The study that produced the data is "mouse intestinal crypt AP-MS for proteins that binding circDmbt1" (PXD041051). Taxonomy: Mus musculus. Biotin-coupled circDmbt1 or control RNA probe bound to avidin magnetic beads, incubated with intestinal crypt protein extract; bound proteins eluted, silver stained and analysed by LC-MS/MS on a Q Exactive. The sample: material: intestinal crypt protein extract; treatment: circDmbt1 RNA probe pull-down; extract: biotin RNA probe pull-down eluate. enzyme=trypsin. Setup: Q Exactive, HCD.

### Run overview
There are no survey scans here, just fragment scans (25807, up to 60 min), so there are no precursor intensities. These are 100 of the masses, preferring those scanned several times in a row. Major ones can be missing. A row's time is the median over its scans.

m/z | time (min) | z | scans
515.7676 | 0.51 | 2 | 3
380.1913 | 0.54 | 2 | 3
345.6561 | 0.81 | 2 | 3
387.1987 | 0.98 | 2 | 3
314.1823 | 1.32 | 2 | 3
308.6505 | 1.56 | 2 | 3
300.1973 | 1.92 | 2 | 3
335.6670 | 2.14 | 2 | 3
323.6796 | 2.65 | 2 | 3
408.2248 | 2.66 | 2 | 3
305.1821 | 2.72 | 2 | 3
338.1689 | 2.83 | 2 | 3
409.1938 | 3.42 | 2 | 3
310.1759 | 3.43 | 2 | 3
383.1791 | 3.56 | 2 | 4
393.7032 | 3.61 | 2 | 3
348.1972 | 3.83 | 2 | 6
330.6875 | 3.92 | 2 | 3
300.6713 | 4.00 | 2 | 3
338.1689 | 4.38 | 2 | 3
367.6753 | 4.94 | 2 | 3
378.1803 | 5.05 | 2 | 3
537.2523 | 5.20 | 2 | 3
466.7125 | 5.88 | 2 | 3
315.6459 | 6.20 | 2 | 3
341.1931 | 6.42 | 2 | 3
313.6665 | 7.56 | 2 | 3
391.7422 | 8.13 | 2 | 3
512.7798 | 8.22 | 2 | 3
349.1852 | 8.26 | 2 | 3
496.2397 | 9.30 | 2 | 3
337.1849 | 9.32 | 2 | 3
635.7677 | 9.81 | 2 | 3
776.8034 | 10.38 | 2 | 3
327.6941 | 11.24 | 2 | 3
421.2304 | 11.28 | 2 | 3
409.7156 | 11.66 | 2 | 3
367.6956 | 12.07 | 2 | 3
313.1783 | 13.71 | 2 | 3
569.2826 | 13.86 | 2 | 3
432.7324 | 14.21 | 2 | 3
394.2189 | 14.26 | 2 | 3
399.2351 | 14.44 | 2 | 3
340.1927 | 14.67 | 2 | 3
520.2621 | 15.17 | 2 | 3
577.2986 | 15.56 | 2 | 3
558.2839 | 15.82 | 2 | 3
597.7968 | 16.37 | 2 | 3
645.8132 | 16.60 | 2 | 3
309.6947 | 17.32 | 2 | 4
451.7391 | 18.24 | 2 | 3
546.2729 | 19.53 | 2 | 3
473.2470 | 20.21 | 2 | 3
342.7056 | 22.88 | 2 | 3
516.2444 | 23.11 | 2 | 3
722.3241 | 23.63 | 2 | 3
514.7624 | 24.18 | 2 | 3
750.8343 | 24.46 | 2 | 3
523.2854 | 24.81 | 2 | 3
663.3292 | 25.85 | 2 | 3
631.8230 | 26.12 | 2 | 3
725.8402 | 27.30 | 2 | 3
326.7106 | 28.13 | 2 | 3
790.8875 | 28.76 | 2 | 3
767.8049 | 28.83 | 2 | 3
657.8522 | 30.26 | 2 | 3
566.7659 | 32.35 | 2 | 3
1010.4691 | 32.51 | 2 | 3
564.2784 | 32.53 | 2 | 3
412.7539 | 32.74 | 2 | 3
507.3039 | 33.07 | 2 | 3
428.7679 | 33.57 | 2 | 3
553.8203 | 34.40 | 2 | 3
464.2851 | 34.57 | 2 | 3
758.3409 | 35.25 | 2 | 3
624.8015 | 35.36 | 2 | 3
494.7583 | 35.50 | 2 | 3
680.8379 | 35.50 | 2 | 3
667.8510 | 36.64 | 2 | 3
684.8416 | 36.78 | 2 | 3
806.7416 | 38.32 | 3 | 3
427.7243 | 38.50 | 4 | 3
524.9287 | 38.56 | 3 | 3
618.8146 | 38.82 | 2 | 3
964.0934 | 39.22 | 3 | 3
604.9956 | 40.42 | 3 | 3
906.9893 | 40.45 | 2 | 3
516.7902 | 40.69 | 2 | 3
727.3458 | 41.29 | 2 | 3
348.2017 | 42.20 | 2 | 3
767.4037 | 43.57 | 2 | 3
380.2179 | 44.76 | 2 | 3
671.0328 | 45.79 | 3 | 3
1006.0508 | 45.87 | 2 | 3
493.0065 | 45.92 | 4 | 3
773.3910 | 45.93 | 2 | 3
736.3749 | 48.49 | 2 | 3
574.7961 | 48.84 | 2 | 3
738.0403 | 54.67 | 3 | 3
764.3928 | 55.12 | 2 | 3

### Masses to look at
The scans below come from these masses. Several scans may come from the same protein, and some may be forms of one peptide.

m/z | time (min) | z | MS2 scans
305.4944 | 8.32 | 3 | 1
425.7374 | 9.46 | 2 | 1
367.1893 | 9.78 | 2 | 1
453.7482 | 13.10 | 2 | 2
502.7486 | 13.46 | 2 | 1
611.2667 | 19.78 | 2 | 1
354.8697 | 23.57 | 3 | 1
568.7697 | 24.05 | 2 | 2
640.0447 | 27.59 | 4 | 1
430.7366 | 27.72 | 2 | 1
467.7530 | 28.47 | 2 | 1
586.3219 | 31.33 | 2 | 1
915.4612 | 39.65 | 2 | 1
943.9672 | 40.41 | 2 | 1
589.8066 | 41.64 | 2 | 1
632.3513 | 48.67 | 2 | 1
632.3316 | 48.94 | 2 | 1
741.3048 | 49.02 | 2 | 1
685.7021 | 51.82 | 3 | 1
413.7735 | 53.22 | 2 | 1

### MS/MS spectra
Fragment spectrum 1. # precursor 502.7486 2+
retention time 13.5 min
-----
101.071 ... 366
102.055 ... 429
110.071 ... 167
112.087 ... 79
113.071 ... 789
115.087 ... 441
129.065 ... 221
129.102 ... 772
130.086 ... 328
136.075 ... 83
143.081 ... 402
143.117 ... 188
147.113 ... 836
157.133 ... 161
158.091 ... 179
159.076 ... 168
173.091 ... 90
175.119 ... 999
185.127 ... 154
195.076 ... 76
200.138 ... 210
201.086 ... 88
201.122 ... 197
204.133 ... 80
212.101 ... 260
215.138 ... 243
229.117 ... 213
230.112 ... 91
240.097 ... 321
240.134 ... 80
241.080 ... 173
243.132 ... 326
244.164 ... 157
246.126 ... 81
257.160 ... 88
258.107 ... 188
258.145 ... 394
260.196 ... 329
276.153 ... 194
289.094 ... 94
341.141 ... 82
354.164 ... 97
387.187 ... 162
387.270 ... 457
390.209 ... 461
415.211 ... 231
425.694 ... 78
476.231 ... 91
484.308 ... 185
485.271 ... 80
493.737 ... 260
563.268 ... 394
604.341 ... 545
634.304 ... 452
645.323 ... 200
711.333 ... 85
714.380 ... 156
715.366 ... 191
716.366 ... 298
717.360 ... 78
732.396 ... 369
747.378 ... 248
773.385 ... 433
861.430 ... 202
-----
Labelled peaks:
  147.113 y1+
  129.102 y1-H2O+
  634.304 y6+
  102.055 imm E
  563.268 y5+
  258.145 y2-H2O+
  101.071 a1+
  130.086 y1-NH3+
  240.097 b2-H2O+
  493.737 parent-H2O++
  747.378 y7+
  276.153 y2+
  258.107 b2+
  241.080 b2-NH3+
  387.187 y3-H2O+
  354.164 b3-NH3+
  476.231 y4+
  230.112 a2+
  711.333 b7-H2O+
Peptide candidates:
1. QELASAEEK: 99%
Protein: Transmembrane and coiled-coil domain protein 3 (Tmcc3, Q8R310)

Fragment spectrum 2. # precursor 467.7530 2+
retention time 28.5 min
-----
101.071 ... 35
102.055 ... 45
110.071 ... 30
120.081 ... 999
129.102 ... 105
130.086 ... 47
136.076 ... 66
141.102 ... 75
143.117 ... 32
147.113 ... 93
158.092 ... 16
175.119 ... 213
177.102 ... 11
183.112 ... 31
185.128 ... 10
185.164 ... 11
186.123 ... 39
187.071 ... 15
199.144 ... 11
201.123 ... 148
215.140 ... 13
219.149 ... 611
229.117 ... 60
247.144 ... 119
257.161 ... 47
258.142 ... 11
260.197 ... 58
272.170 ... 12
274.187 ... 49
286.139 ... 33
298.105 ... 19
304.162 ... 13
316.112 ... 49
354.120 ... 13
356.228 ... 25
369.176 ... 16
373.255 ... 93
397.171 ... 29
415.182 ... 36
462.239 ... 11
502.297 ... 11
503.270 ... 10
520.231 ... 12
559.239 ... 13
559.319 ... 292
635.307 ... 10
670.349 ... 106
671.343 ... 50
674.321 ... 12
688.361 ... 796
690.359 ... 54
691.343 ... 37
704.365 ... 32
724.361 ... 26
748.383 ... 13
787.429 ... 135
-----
Labelled peaks:
  120.081 imm F
  688.361 y6+
  219.149 a2+
  559.319 y5+
  175.119 y1+
  201.123 int VE-CO
  787.429 y7+
  247.144 b2+
  670.349 y6-H2O+
  373.255 y3+
  229.117 int VE
  274.187 y2+
  316.112 int EGE
  257.161 y2-NH3+
  102.055 imm E
  415.182 int VEGE
  286.139 int VEG
  356.228 y3-NH3+
  298.105 int EGE-H2O
  158.092 y1-NH3+
  187.071 int EG
  502.297 y4+
  199.144 int VV
Peptide candidates:
1. FVEGEVVR: 99%
Protein: Delta(14)-sterol reductase LBR (Lbr, Q3U9G9)

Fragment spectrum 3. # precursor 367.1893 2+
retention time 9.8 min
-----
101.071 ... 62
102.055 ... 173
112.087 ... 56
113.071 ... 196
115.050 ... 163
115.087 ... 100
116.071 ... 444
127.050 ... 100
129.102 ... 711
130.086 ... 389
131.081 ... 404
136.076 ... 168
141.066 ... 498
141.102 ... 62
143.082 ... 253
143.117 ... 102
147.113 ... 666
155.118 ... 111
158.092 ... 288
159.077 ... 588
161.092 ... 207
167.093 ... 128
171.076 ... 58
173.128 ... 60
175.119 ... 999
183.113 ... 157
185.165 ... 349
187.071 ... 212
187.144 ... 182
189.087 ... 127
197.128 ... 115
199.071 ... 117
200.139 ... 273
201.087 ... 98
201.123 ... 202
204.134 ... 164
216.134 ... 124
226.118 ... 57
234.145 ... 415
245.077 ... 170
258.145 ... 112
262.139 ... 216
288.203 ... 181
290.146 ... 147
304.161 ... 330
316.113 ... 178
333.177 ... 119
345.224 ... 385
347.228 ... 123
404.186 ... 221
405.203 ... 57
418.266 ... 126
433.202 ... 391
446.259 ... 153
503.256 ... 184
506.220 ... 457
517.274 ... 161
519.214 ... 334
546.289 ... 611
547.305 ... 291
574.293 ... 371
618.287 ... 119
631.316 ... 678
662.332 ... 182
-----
Labelled peaks:
  129.102 y1-H2O+
  147.113 y1+
  159.077 a2+
  234.145 y2+
  130.086 y1-NH3+
  547.305 y5+
  187.071 b2+
  201.123 y4-NH3++
  662.332 y6+
  316.113 b3+
  102.055 imm E
  418.266 y4+
  216.134 y2-H2O+
  347.228 y3+
Peptide candidates:
1. ADEALSK: 99%
Protein: DNA mismatch repair protein Msh6 (Msh6, P54276)

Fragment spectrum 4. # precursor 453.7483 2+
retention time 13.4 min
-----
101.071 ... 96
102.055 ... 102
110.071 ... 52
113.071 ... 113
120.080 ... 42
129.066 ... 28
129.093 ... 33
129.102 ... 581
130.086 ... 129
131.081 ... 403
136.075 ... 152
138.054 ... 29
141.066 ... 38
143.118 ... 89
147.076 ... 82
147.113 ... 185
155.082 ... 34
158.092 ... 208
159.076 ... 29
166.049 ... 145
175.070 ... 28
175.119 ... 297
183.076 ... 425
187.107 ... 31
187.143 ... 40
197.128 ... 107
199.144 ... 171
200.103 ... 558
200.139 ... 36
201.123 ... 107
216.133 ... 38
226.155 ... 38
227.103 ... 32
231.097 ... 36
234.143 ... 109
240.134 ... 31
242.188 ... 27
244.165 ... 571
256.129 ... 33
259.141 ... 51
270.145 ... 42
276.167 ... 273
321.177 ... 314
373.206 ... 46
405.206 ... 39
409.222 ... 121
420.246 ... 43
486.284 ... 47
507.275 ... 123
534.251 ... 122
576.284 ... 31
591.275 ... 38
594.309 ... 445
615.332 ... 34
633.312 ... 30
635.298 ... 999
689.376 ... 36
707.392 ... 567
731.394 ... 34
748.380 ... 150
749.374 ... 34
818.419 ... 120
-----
Labelled peaks:
  129.102 y1-H2O+
  707.392 y7+
  200.103 b2+
  594.309 y6+
  183.076 b2-NH3+
  321.177 y3+
  147.113 y1+
  130.086 y1-NH3+
  507.275 y5+
  409.222 y8-H2O++
  818.419 y8-NH3+
  234.143 y2+
  101.071 imm Q
  420.246 y4+
  216.133 y2-H2O+
  689.376 y7-H2O+
Peptide candidates:
1. AQLSSVSSK: 99%
Protein: Zinc finger CCCH-type antiviral protein 1 (Zc3hav1, Q3UPF5)

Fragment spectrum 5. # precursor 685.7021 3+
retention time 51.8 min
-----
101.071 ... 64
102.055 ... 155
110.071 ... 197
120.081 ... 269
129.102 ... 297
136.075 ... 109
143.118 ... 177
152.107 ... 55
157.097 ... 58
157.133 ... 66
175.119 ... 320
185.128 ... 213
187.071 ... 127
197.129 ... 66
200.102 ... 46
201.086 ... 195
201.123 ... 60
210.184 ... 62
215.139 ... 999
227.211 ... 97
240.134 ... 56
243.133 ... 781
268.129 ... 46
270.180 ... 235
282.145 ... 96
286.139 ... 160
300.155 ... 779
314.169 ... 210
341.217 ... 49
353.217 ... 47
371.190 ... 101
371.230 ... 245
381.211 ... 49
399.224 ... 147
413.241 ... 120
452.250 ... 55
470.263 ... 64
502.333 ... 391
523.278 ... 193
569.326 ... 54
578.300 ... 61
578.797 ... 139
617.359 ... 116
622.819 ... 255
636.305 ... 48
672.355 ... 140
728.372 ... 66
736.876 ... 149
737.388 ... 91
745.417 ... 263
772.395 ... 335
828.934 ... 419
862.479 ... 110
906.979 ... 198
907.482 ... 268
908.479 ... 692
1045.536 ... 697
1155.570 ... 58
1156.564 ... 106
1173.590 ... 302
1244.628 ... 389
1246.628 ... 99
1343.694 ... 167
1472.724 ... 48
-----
Labelled peaks:
  215.139 a2+
  243.133 b2+
  300.155 b3+
  1045.536 y8+
  908.479 y7+
  828.934 y14++
  502.333 y4+
  1244.628 y10+
  772.395 y13++
  175.119 y1+
  1173.590 y9+
  129.102 int GV-CO
  907.482 y16++ M+1
  745.417 y6+
  622.819 y10++
  371.230 a4+
  270.180 int GVL
  185.128 int LA
  314.169 int LAE
  906.979 y16++
  110.071 imm H
  201.086 int AE
  523.278 y8++
  1343.694 y11+
  286.139 int EGV
  102.055 imm E
  736.876 y12++
  399.224 b4+
  672.355 y11++
  578.797 y9-NH3++
  187.071 int EG
  617.359 y5+
  136.075 imm Y
  1156.564 y9-NH3+
  371.190 int AEVA
  282.145 b3-H2O+
  157.133 int LA-CO
  101.071 imm Q
  578.300 y9-H2O++
  157.097 int GV
  381.211 b4-H2O+
  341.217 int GVLA
  268.129 int EGV-H2O
  200.102 int AQ
Peptide candidates:
1. LEGVLAEVAQHYQDTLIR: 99%
Protein: Ras GTPase-activating-like protein IQGAP1 (Iqgap1, Q9JKF1)

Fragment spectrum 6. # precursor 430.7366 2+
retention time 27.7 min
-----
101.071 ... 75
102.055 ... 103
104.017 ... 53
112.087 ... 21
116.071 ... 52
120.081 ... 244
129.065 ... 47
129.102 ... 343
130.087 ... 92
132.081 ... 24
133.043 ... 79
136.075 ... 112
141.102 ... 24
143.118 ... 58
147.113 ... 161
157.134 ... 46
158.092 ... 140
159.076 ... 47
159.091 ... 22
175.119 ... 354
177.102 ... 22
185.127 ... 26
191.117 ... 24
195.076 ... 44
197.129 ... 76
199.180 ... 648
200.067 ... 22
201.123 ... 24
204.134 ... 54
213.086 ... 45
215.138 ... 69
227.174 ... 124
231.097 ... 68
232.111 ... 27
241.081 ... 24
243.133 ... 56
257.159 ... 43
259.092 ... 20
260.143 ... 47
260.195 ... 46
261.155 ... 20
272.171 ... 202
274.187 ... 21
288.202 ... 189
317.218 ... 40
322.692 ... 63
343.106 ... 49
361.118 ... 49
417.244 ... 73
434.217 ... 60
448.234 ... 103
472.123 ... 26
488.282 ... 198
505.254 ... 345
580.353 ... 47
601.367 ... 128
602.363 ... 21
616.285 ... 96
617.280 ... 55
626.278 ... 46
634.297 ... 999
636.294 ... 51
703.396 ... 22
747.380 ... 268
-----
Labelled peaks:
  634.297 y5+
  199.180 a2+
  175.119 y1+
  747.380 y6+
  288.202 y2+
  158.092 y1-NH3+
  227.174 b2+
  448.234 y3+
  616.285 y5-H2O+
  133.043 imm C(cam)
  112.087 imm R-NH3
Peptide candidates:
1. LIDAC(cam)LR: 90%
Protein: LanC-like protein 3 (Lancl3, Q8CD19)

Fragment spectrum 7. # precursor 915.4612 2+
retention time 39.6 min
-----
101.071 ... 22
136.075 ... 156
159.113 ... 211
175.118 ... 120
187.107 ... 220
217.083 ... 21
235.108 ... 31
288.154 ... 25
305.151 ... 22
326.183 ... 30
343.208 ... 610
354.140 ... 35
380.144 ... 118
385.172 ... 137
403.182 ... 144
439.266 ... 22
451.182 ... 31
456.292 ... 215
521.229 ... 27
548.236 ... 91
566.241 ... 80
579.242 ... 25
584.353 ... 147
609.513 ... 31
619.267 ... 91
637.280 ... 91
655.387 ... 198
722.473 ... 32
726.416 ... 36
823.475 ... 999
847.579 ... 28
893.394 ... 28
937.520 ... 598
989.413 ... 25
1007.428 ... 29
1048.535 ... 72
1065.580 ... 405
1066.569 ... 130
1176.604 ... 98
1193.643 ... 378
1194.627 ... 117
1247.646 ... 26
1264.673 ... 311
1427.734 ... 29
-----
Labelled peaks:
  823.475 y8+
  343.208 y3+
  937.520 y9+
  1065.580 y10+
  1193.643 y11+
  1264.673 y12+
  187.107 b2+
  456.292 y4+
  159.113 a2+
  655.387 y6+
  136.075 imm Y
  584.353 y5+
  403.182 b4+
  385.172 b4-H2O+
  175.118 y1+
  380.144 int TDY
  1176.604 y11-NH3+
  548.236 b5-H2O+
  637.280 b6+
  619.267 b6-H2O+
  566.241 b5+
  726.416 y7+
  235.108 int YA
  451.182 int TDYA
  326.183 y3-NH3+
  1427.734 y13+
  893.394 b8+
  1247.646 y12-NH3+
  288.154 b3+
  439.266 y4-NH3+
  101.071 imm Q
  217.083 int TD
Peptide candidates:
1. SVTDYAQQNPAAQLPAR: 99%
Protein: a variant or close relative of Unconventional myosin-VI (Myo6, Q64331)

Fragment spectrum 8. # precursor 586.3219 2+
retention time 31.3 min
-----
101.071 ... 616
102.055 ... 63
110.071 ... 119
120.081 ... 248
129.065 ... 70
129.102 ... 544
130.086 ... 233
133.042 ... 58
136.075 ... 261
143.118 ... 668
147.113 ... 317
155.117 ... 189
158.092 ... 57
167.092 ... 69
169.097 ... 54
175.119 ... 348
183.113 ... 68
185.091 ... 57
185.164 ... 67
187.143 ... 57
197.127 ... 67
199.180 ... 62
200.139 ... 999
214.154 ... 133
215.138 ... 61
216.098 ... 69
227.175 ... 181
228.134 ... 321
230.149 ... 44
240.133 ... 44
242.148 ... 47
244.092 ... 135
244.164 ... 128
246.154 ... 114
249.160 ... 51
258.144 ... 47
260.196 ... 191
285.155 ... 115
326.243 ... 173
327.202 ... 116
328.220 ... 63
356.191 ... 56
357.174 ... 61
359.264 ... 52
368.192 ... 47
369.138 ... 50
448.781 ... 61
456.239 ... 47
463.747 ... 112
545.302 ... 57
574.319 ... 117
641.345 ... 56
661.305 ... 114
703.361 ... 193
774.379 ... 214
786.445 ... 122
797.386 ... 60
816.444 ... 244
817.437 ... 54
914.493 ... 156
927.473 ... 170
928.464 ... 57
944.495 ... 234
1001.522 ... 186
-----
Labelled peaks:
  143.118 a1+
  101.071 imm Q
  175.119 y1+
  1001.522 y9+
  914.493 y8+
  786.445 y7+
  246.154 y2+
  102.055 imm E
  545.302 y5+
  158.092 y1-NH3+
  258.144 b2+
  368.192 b3-H2O+
  240.133 b2-H2O+
  230.149 a2+
Peptide candidates:
1. (cam)-LSQLQVEAAR: 70%
Protein: RNA-binding protein 27 (Rbm27, Q5SFM8), if the peptide is right

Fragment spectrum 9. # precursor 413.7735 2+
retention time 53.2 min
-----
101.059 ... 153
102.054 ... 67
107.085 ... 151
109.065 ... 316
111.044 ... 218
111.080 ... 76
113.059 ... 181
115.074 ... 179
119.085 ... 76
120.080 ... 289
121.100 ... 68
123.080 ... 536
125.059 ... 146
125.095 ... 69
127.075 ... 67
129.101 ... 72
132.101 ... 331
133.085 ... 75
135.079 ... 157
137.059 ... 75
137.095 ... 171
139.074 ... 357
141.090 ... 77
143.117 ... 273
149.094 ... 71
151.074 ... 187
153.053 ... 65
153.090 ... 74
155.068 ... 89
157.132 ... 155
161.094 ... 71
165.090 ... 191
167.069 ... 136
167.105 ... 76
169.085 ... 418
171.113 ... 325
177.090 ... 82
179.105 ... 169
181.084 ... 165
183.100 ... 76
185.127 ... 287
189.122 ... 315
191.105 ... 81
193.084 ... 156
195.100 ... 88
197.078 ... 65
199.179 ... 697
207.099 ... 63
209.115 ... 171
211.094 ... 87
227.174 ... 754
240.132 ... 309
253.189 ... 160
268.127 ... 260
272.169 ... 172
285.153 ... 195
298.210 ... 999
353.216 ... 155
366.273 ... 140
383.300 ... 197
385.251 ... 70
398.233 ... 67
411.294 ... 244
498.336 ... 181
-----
Labelled peaks:
  298.210 b3+
  227.174 b2+
  199.179 a2+
  132.101 y1+
  171.113 y2-H2O+
  189.122 y2+
  411.294 b4+
  383.300 a4+
  285.153 y3-H2O+
Peptide candidates:
1. LLALINGL: 95%
Protein: DNA mismatch repair protein Msh6 (Msh6, P54276)

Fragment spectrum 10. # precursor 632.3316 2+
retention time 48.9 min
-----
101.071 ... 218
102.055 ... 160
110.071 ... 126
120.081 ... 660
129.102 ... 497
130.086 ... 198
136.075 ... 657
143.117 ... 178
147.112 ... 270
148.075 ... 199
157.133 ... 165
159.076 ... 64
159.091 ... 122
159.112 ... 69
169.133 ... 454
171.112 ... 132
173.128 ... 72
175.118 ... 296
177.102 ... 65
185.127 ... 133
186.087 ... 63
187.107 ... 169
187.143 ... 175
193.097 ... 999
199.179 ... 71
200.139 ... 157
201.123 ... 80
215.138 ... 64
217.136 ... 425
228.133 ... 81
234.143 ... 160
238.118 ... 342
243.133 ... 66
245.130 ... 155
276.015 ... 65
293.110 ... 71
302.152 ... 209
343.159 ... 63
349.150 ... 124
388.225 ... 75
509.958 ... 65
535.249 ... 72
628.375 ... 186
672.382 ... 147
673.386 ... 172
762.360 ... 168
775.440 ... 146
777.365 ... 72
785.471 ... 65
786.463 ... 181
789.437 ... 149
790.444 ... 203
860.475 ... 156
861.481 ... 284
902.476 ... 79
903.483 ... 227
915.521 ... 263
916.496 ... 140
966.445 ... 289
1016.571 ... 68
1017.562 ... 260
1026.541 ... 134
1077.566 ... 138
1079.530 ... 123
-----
Labelled peaks:
  193.097 a1+
  136.075 imm Y
  129.102 y1-H2O+
  147.112 y1+
  915.521 y8+
  101.071 imm Q
  130.086 y1-NH3+
  786.463 y7+
  673.386 y6+
  102.055 imm E
  200.139 y2-H2O+
  1026.541 y9-NH3+
  349.150 b2+
  201.123 y2-NH3+
  343.159 int IND
Peptide candidates:
1. (cam)-YQELINDIAK: 40%
Protein: Ras GTPase-activating-like protein IQGAP1 (Iqgap1, Q9JKF1), if the peptide is right

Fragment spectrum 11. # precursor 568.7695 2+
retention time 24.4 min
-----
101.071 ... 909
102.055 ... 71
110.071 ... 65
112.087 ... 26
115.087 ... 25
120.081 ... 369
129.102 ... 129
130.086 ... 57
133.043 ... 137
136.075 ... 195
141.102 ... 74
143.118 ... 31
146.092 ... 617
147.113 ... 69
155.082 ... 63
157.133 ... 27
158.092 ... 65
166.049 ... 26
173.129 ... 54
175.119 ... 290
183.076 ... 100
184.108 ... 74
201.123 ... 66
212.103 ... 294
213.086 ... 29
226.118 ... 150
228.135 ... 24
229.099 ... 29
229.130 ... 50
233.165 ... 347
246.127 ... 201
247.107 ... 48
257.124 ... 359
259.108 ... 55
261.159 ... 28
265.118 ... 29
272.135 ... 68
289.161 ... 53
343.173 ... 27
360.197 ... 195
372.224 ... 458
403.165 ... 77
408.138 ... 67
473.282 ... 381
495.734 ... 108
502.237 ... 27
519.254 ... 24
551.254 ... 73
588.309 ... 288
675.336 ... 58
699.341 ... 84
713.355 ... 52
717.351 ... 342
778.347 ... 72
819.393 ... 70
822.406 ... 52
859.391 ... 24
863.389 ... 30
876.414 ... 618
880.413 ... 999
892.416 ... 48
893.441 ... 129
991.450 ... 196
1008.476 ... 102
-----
Labelled peaks:
  880.413 y7+
  101.071 a1+
  473.282 y4+
  257.124 b2+
  717.351 y6+
  175.119 y1+
  588.309 y5+
  991.450 y8-NH3+
  136.075 imm Y
  360.197 y3+
  495.734 y8-H2O++
  1008.476 y8+
  699.341 y6-H2O+
  403.165 b3-NH3+
  102.055 imm E
  272.135 y2-NH3+
  408.138 int YED
  158.092 y1-NH3+
  289.161 y2+
  229.130 a2+
  863.389 y7-NH3+
  343.173 y3-NH3+
  112.087 imm R-NH3
Peptide candidates:
1. (cam)-AQYEDIANR: 85%
Protein: Keratin, type II cytoskeletal 8 (Krt8, P11679) (or a close relative)

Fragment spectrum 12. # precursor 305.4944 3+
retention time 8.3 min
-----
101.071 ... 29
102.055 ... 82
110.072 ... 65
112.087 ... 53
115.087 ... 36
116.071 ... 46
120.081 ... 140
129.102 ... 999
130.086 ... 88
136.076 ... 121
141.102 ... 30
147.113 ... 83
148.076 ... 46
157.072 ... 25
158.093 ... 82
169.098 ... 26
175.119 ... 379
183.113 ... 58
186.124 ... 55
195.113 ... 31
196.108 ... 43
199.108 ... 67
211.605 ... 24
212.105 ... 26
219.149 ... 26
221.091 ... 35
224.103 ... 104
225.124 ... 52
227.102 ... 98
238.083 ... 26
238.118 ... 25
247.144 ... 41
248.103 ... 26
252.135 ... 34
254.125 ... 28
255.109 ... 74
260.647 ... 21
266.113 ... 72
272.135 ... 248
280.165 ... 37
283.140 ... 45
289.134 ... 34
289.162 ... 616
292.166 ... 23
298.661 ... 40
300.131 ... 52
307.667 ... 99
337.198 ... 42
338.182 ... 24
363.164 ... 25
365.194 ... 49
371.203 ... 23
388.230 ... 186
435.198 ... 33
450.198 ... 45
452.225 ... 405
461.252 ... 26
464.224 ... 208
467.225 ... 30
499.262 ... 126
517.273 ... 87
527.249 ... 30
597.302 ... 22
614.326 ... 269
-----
Labelled peaks:
  289.162 y2+
  175.119 y1+
  614.326 y5+
  272.135 y2-NH3+
  388.230 y3+
  499.262 y4-H2O+
  307.667 y5++
  517.273 y4+
  102.055 imm E
  158.093 y1-NH3+
  112.087 imm R-NH3
  283.140 b3-H2O+
  298.661 y5-H2O++
  527.249 b5+
  371.203 y3-NH3+
  597.302 y5-NH3+
Peptide candidates:
1. DGKPEVNR: 99%
Protein: Unconventional myosin-VI (Myo6, Q64331)

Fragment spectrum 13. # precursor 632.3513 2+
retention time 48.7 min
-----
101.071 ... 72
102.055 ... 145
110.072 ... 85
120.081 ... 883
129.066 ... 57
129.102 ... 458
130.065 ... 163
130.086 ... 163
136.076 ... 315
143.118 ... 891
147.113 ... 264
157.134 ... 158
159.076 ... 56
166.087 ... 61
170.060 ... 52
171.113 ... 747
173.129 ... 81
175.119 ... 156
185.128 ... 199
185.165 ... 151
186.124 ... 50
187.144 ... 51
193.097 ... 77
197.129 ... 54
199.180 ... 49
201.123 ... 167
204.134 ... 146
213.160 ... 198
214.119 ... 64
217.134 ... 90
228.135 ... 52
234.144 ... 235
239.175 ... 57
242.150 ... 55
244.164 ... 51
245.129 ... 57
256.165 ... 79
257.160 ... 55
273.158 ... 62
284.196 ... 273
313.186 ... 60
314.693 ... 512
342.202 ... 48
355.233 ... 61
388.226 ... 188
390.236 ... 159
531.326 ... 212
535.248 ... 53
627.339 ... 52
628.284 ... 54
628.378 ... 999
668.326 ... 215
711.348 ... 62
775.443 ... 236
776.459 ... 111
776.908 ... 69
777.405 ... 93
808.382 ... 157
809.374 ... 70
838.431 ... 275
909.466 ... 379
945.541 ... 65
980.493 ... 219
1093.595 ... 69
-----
Labelled peaks:
  143.118 a2+
  171.113 b2+
  129.102 y1-H2O+
  909.466 y9+
  136.076 imm Y
  838.431 y8+
  284.196 b3+
  147.113 y1+
  980.493 y10+
  668.326 y6+
  130.086 y1-NH3+
  390.236 y4+
  204.134 y2+
  256.165 int LAA
  1093.595 y11+
  355.233 b4+
  313.186 int LAAG
  242.150 int AGL
  186.124 y2-H2O+
Peptide candidates:
1. AVLAAGLYDSVGK: 99%
Protein: ATP-dependent RNA helicase DHX29 (Dhx29, Q6PGC1)

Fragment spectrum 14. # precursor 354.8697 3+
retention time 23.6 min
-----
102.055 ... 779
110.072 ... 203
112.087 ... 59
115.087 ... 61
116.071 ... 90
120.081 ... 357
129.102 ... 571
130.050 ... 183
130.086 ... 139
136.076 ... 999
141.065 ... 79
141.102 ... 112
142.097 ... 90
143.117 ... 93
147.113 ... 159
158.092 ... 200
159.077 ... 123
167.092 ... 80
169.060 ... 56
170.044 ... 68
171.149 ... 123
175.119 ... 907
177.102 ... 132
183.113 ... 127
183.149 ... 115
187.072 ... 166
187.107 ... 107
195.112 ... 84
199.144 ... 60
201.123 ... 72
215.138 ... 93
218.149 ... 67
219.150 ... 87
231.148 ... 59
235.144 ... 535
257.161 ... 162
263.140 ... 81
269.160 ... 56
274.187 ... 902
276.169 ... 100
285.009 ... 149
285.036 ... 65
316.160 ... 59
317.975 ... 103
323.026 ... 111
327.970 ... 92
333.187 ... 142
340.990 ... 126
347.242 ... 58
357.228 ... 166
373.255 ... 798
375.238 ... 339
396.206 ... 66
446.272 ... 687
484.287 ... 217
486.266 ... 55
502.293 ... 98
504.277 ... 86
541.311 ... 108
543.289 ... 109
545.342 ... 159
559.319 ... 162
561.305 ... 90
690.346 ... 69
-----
Relative to scan 2, the neutral mass is about 128.10 Da heavier. Shared peaks include that scan's y1+, y2+, y3+, y4+ and y5+. Moved by the same mass: scan 2's b2+ to 375.238 (b3+ here).
Labelled peaks:
  175.119 y1+
  274.187 y2+
  373.255 y3+
  102.055 imm E
  120.081 imm F
  375.238 b3+
  484.287 y4-H2O+
  158.092 y1-NH3+
  357.228 b3-H2O+
  559.319 y5+
  257.161 y2-NH3+
  543.289 b5-H2O+
  541.311 y5-H2O+
  276.169 b2+
  502.293 y4+
  561.305 b5+
  504.277 b4+
  690.346 b6+
  112.087 imm R-NH3
  347.242 a3+
  486.266 b4-H2O+
Peptide candidates:
1. KFVEGEVVR: 99%
Protein: Delta(14)-sterol reductase LBR (Lbr, Q3U9G9)

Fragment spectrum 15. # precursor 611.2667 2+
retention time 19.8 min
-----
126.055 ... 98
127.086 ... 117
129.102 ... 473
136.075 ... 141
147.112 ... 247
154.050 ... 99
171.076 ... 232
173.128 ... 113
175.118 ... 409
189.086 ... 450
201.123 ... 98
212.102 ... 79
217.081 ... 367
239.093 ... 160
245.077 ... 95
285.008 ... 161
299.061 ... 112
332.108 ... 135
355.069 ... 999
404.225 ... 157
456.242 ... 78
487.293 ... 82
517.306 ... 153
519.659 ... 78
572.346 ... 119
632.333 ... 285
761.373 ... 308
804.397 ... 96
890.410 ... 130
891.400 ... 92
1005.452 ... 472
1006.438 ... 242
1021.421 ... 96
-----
Labelled peaks:
  1005.452 y9+
  189.086 a2+
  175.118 y1+
  217.081 b2+
  761.373 y7+
  632.333 y6+
  404.225 y4+
  517.306 y5+
  332.108 b3+
  890.410 y8+
  245.077 int ED
Peptide candidates:
1. SEDEEDLGTAR: 99%
Protein: Tudor domain-containing protein 3 (Tdrd3, Q91W18)

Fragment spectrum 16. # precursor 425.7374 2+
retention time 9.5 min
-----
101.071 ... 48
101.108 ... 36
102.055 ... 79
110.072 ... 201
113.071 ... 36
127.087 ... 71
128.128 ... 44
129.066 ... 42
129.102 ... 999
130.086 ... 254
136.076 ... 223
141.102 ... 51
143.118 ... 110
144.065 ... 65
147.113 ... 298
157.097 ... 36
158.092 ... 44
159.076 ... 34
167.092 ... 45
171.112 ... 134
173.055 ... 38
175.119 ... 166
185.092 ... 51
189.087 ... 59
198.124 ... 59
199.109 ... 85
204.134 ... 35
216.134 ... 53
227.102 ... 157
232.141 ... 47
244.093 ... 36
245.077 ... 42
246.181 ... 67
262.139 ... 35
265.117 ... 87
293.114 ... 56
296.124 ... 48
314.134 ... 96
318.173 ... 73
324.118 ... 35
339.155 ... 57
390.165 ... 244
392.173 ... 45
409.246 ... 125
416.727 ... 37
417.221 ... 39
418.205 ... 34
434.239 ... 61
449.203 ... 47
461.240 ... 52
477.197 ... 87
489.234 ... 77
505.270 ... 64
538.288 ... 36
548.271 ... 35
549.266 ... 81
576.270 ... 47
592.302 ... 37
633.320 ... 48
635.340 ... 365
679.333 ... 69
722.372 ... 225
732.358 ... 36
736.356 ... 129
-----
Labelled peaks:
  129.102 y1-H2O+
  635.340 y5+
  147.113 y1+
  130.086 y1-NH3+
  390.165 int PEY
  722.372 y6+
  136.076 imm Y
  409.246 y3+
  314.134 int SPE
  477.197 int SPEY
  199.109 b2-NH3+
  102.055 imm E
  489.234 int PEYV
  318.173 y5++
  246.181 y2+
  198.124 b2-H2O+
  216.134 b2+
  296.124 int SPE-H2O
  417.221 parent-NH3++
  416.727 parent-H2O++
  538.288 y4+
  101.108 a1+
Peptide candidates:
1. KSPEYVK: 99%
Protein: Unconventional myosin-VI (Myo6, Q64331)

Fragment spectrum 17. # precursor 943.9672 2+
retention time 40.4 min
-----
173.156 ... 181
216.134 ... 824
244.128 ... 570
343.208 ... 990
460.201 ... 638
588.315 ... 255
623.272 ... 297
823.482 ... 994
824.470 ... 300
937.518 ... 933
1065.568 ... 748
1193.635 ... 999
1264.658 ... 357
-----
Relative to scan 7, this peptide measures about 57.01 Da heavier. Recurring here: that scan's y3+, y8+, y9+, y10+, y11+ and y12+. Moved by the same mass: that scan's b4+ to 460.201.
Labelled peaks:
  1193.635 y11+
  823.482 y8+
  343.208 y3+
  937.518 y9+
  216.134 a2+
  1065.568 y10+
  460.201 b4+
  244.128 b2+
  1264.658 y12+
  623.272 b5+
Peptide candidates:
1. (cam)-SVTDYAQQNPAAQLPAR: 70%
Protein: a variant or close relative of Unconventional myosin-VI (Myo6, Q64331), if the peptide is right

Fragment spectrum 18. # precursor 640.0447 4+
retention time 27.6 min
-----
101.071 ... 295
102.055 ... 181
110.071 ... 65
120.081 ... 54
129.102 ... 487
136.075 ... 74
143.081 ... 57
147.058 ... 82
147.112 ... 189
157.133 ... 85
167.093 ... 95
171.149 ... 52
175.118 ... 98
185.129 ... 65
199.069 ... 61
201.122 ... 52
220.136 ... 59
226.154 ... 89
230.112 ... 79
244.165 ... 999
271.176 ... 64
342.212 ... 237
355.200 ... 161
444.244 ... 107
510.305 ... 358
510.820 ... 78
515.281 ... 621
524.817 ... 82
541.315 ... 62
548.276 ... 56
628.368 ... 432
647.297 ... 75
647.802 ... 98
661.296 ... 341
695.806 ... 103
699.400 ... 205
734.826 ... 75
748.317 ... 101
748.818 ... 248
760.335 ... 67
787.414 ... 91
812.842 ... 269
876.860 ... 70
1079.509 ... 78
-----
Labelled peaks: no assignments
Peptide candidates: not identified

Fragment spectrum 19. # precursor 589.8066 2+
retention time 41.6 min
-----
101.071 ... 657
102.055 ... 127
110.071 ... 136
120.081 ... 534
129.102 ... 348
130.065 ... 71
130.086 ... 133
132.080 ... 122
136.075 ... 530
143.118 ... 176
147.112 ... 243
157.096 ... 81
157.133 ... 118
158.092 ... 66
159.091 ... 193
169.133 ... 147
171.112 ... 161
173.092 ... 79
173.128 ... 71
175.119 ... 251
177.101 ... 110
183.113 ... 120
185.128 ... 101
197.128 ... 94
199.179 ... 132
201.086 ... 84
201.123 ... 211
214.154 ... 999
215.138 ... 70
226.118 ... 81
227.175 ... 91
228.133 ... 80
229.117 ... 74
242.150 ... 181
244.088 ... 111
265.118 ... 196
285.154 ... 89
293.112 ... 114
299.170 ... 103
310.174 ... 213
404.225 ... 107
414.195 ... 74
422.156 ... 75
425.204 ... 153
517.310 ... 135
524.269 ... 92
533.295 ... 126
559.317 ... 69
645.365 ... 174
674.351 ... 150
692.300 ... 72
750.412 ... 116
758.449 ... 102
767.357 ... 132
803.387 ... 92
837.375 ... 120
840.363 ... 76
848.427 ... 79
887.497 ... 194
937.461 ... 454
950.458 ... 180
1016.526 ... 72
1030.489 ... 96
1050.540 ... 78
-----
Labelled peaks:
  214.154 a2+
  101.071 a1+
  136.075 imm Y
  937.461 y8+
  129.102 y1-H2O+
  147.112 y1+
  310.174 y2+
  242.150 b2+
  425.204 y3+
  130.086 y1-NH3+
  767.357 y6+
  102.055 imm E
  299.170 b3+
  524.269 y4+
  285.154 int GLN
  1050.540 y9+
  414.195 int GLNE
Peptide candidates:
1. (cam)-ALGLNEVDYK: 80%
Protein: Unconventional myosin-VI (Myo6, Q64331), if the peptide is right

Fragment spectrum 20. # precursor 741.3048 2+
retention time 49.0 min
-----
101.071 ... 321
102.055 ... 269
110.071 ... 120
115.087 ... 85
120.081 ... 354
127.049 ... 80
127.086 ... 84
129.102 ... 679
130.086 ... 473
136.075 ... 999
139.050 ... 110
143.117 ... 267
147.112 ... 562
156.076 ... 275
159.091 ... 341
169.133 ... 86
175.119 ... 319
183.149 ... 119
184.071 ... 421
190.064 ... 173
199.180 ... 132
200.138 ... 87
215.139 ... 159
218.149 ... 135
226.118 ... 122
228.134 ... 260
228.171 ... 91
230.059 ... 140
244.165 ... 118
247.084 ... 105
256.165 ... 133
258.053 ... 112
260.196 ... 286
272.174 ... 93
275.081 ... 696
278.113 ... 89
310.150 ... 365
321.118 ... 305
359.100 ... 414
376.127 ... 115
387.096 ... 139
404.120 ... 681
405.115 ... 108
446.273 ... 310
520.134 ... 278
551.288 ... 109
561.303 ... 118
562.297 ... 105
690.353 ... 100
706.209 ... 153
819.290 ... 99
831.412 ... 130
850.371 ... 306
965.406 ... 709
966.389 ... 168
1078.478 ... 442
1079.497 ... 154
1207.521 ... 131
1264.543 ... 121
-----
Labelled peaks: no assignments
Peptide candidates: none found

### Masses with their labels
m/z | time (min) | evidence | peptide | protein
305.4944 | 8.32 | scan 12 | DGKPEVNR | Myo6
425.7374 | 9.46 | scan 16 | KSPEYVK | Myo6
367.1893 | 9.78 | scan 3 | ADEALSK | Msh6
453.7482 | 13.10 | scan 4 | AQLSSVSSK | Zc3hav1
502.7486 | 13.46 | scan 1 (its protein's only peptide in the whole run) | QELASAEEK | Tmcc3 (rests on one peptide)
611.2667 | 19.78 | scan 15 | SEDEEDLGTAR | Tdrd3
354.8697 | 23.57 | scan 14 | KFVEGEVVR | Lbr
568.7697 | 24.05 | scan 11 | (cam)-AQYEDIANR | Krt8 (or a close relative)
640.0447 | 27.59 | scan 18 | unassigned | -
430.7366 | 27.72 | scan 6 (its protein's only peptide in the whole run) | LIDAC(cam)LR | Lancl3 (rests on one peptide)
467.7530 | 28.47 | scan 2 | FVEGEVVR | Lbr
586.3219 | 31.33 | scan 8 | (cam)-LSQLQVEAAR (uncertain) | Rbm27, if the peptide is right
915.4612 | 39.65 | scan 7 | SVTDYAQQNPAAQLPAR | a variant or close relative of Myo6
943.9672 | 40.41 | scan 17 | (cam)-SVTDYAQQNPAAQLPAR (uncertain) | a variant or close relative of Myo6, if the peptide is right
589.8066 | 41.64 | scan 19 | (cam)-ALGLNEVDYK (uncertain) | Myo6, if the peptide is right
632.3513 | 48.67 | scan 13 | AVLAAGLYDSVGK | Dhx29
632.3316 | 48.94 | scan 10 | (cam)-YQELINDIAK (only a guess) | Iqgap1, if the peptide is right
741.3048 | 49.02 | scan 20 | unassigned | -
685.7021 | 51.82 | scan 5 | LEGVLAEVAQHYQDTLIR | Iqgap1
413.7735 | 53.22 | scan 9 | LLALINGL | Msh6

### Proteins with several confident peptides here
- Scans 2 and 14: 2 peptides of Delta(14)-sterol reductase LBR (Lbr, Q3U9G9). These scans cover residues 5-13 of its 626 residues.
- Scans 3 and 9: 2 peptides of DNA mismatch repair protein Msh6 (Msh6, P54276). These scans cover residues 179-185 and 1351-1358 of its 1358 residues.
- Scans 7, 12 and 16: 3 peptides of Unconventional myosin-VI (Myo6, Q64331) or of its close relatives. Scans 17 and 19 may belong here too.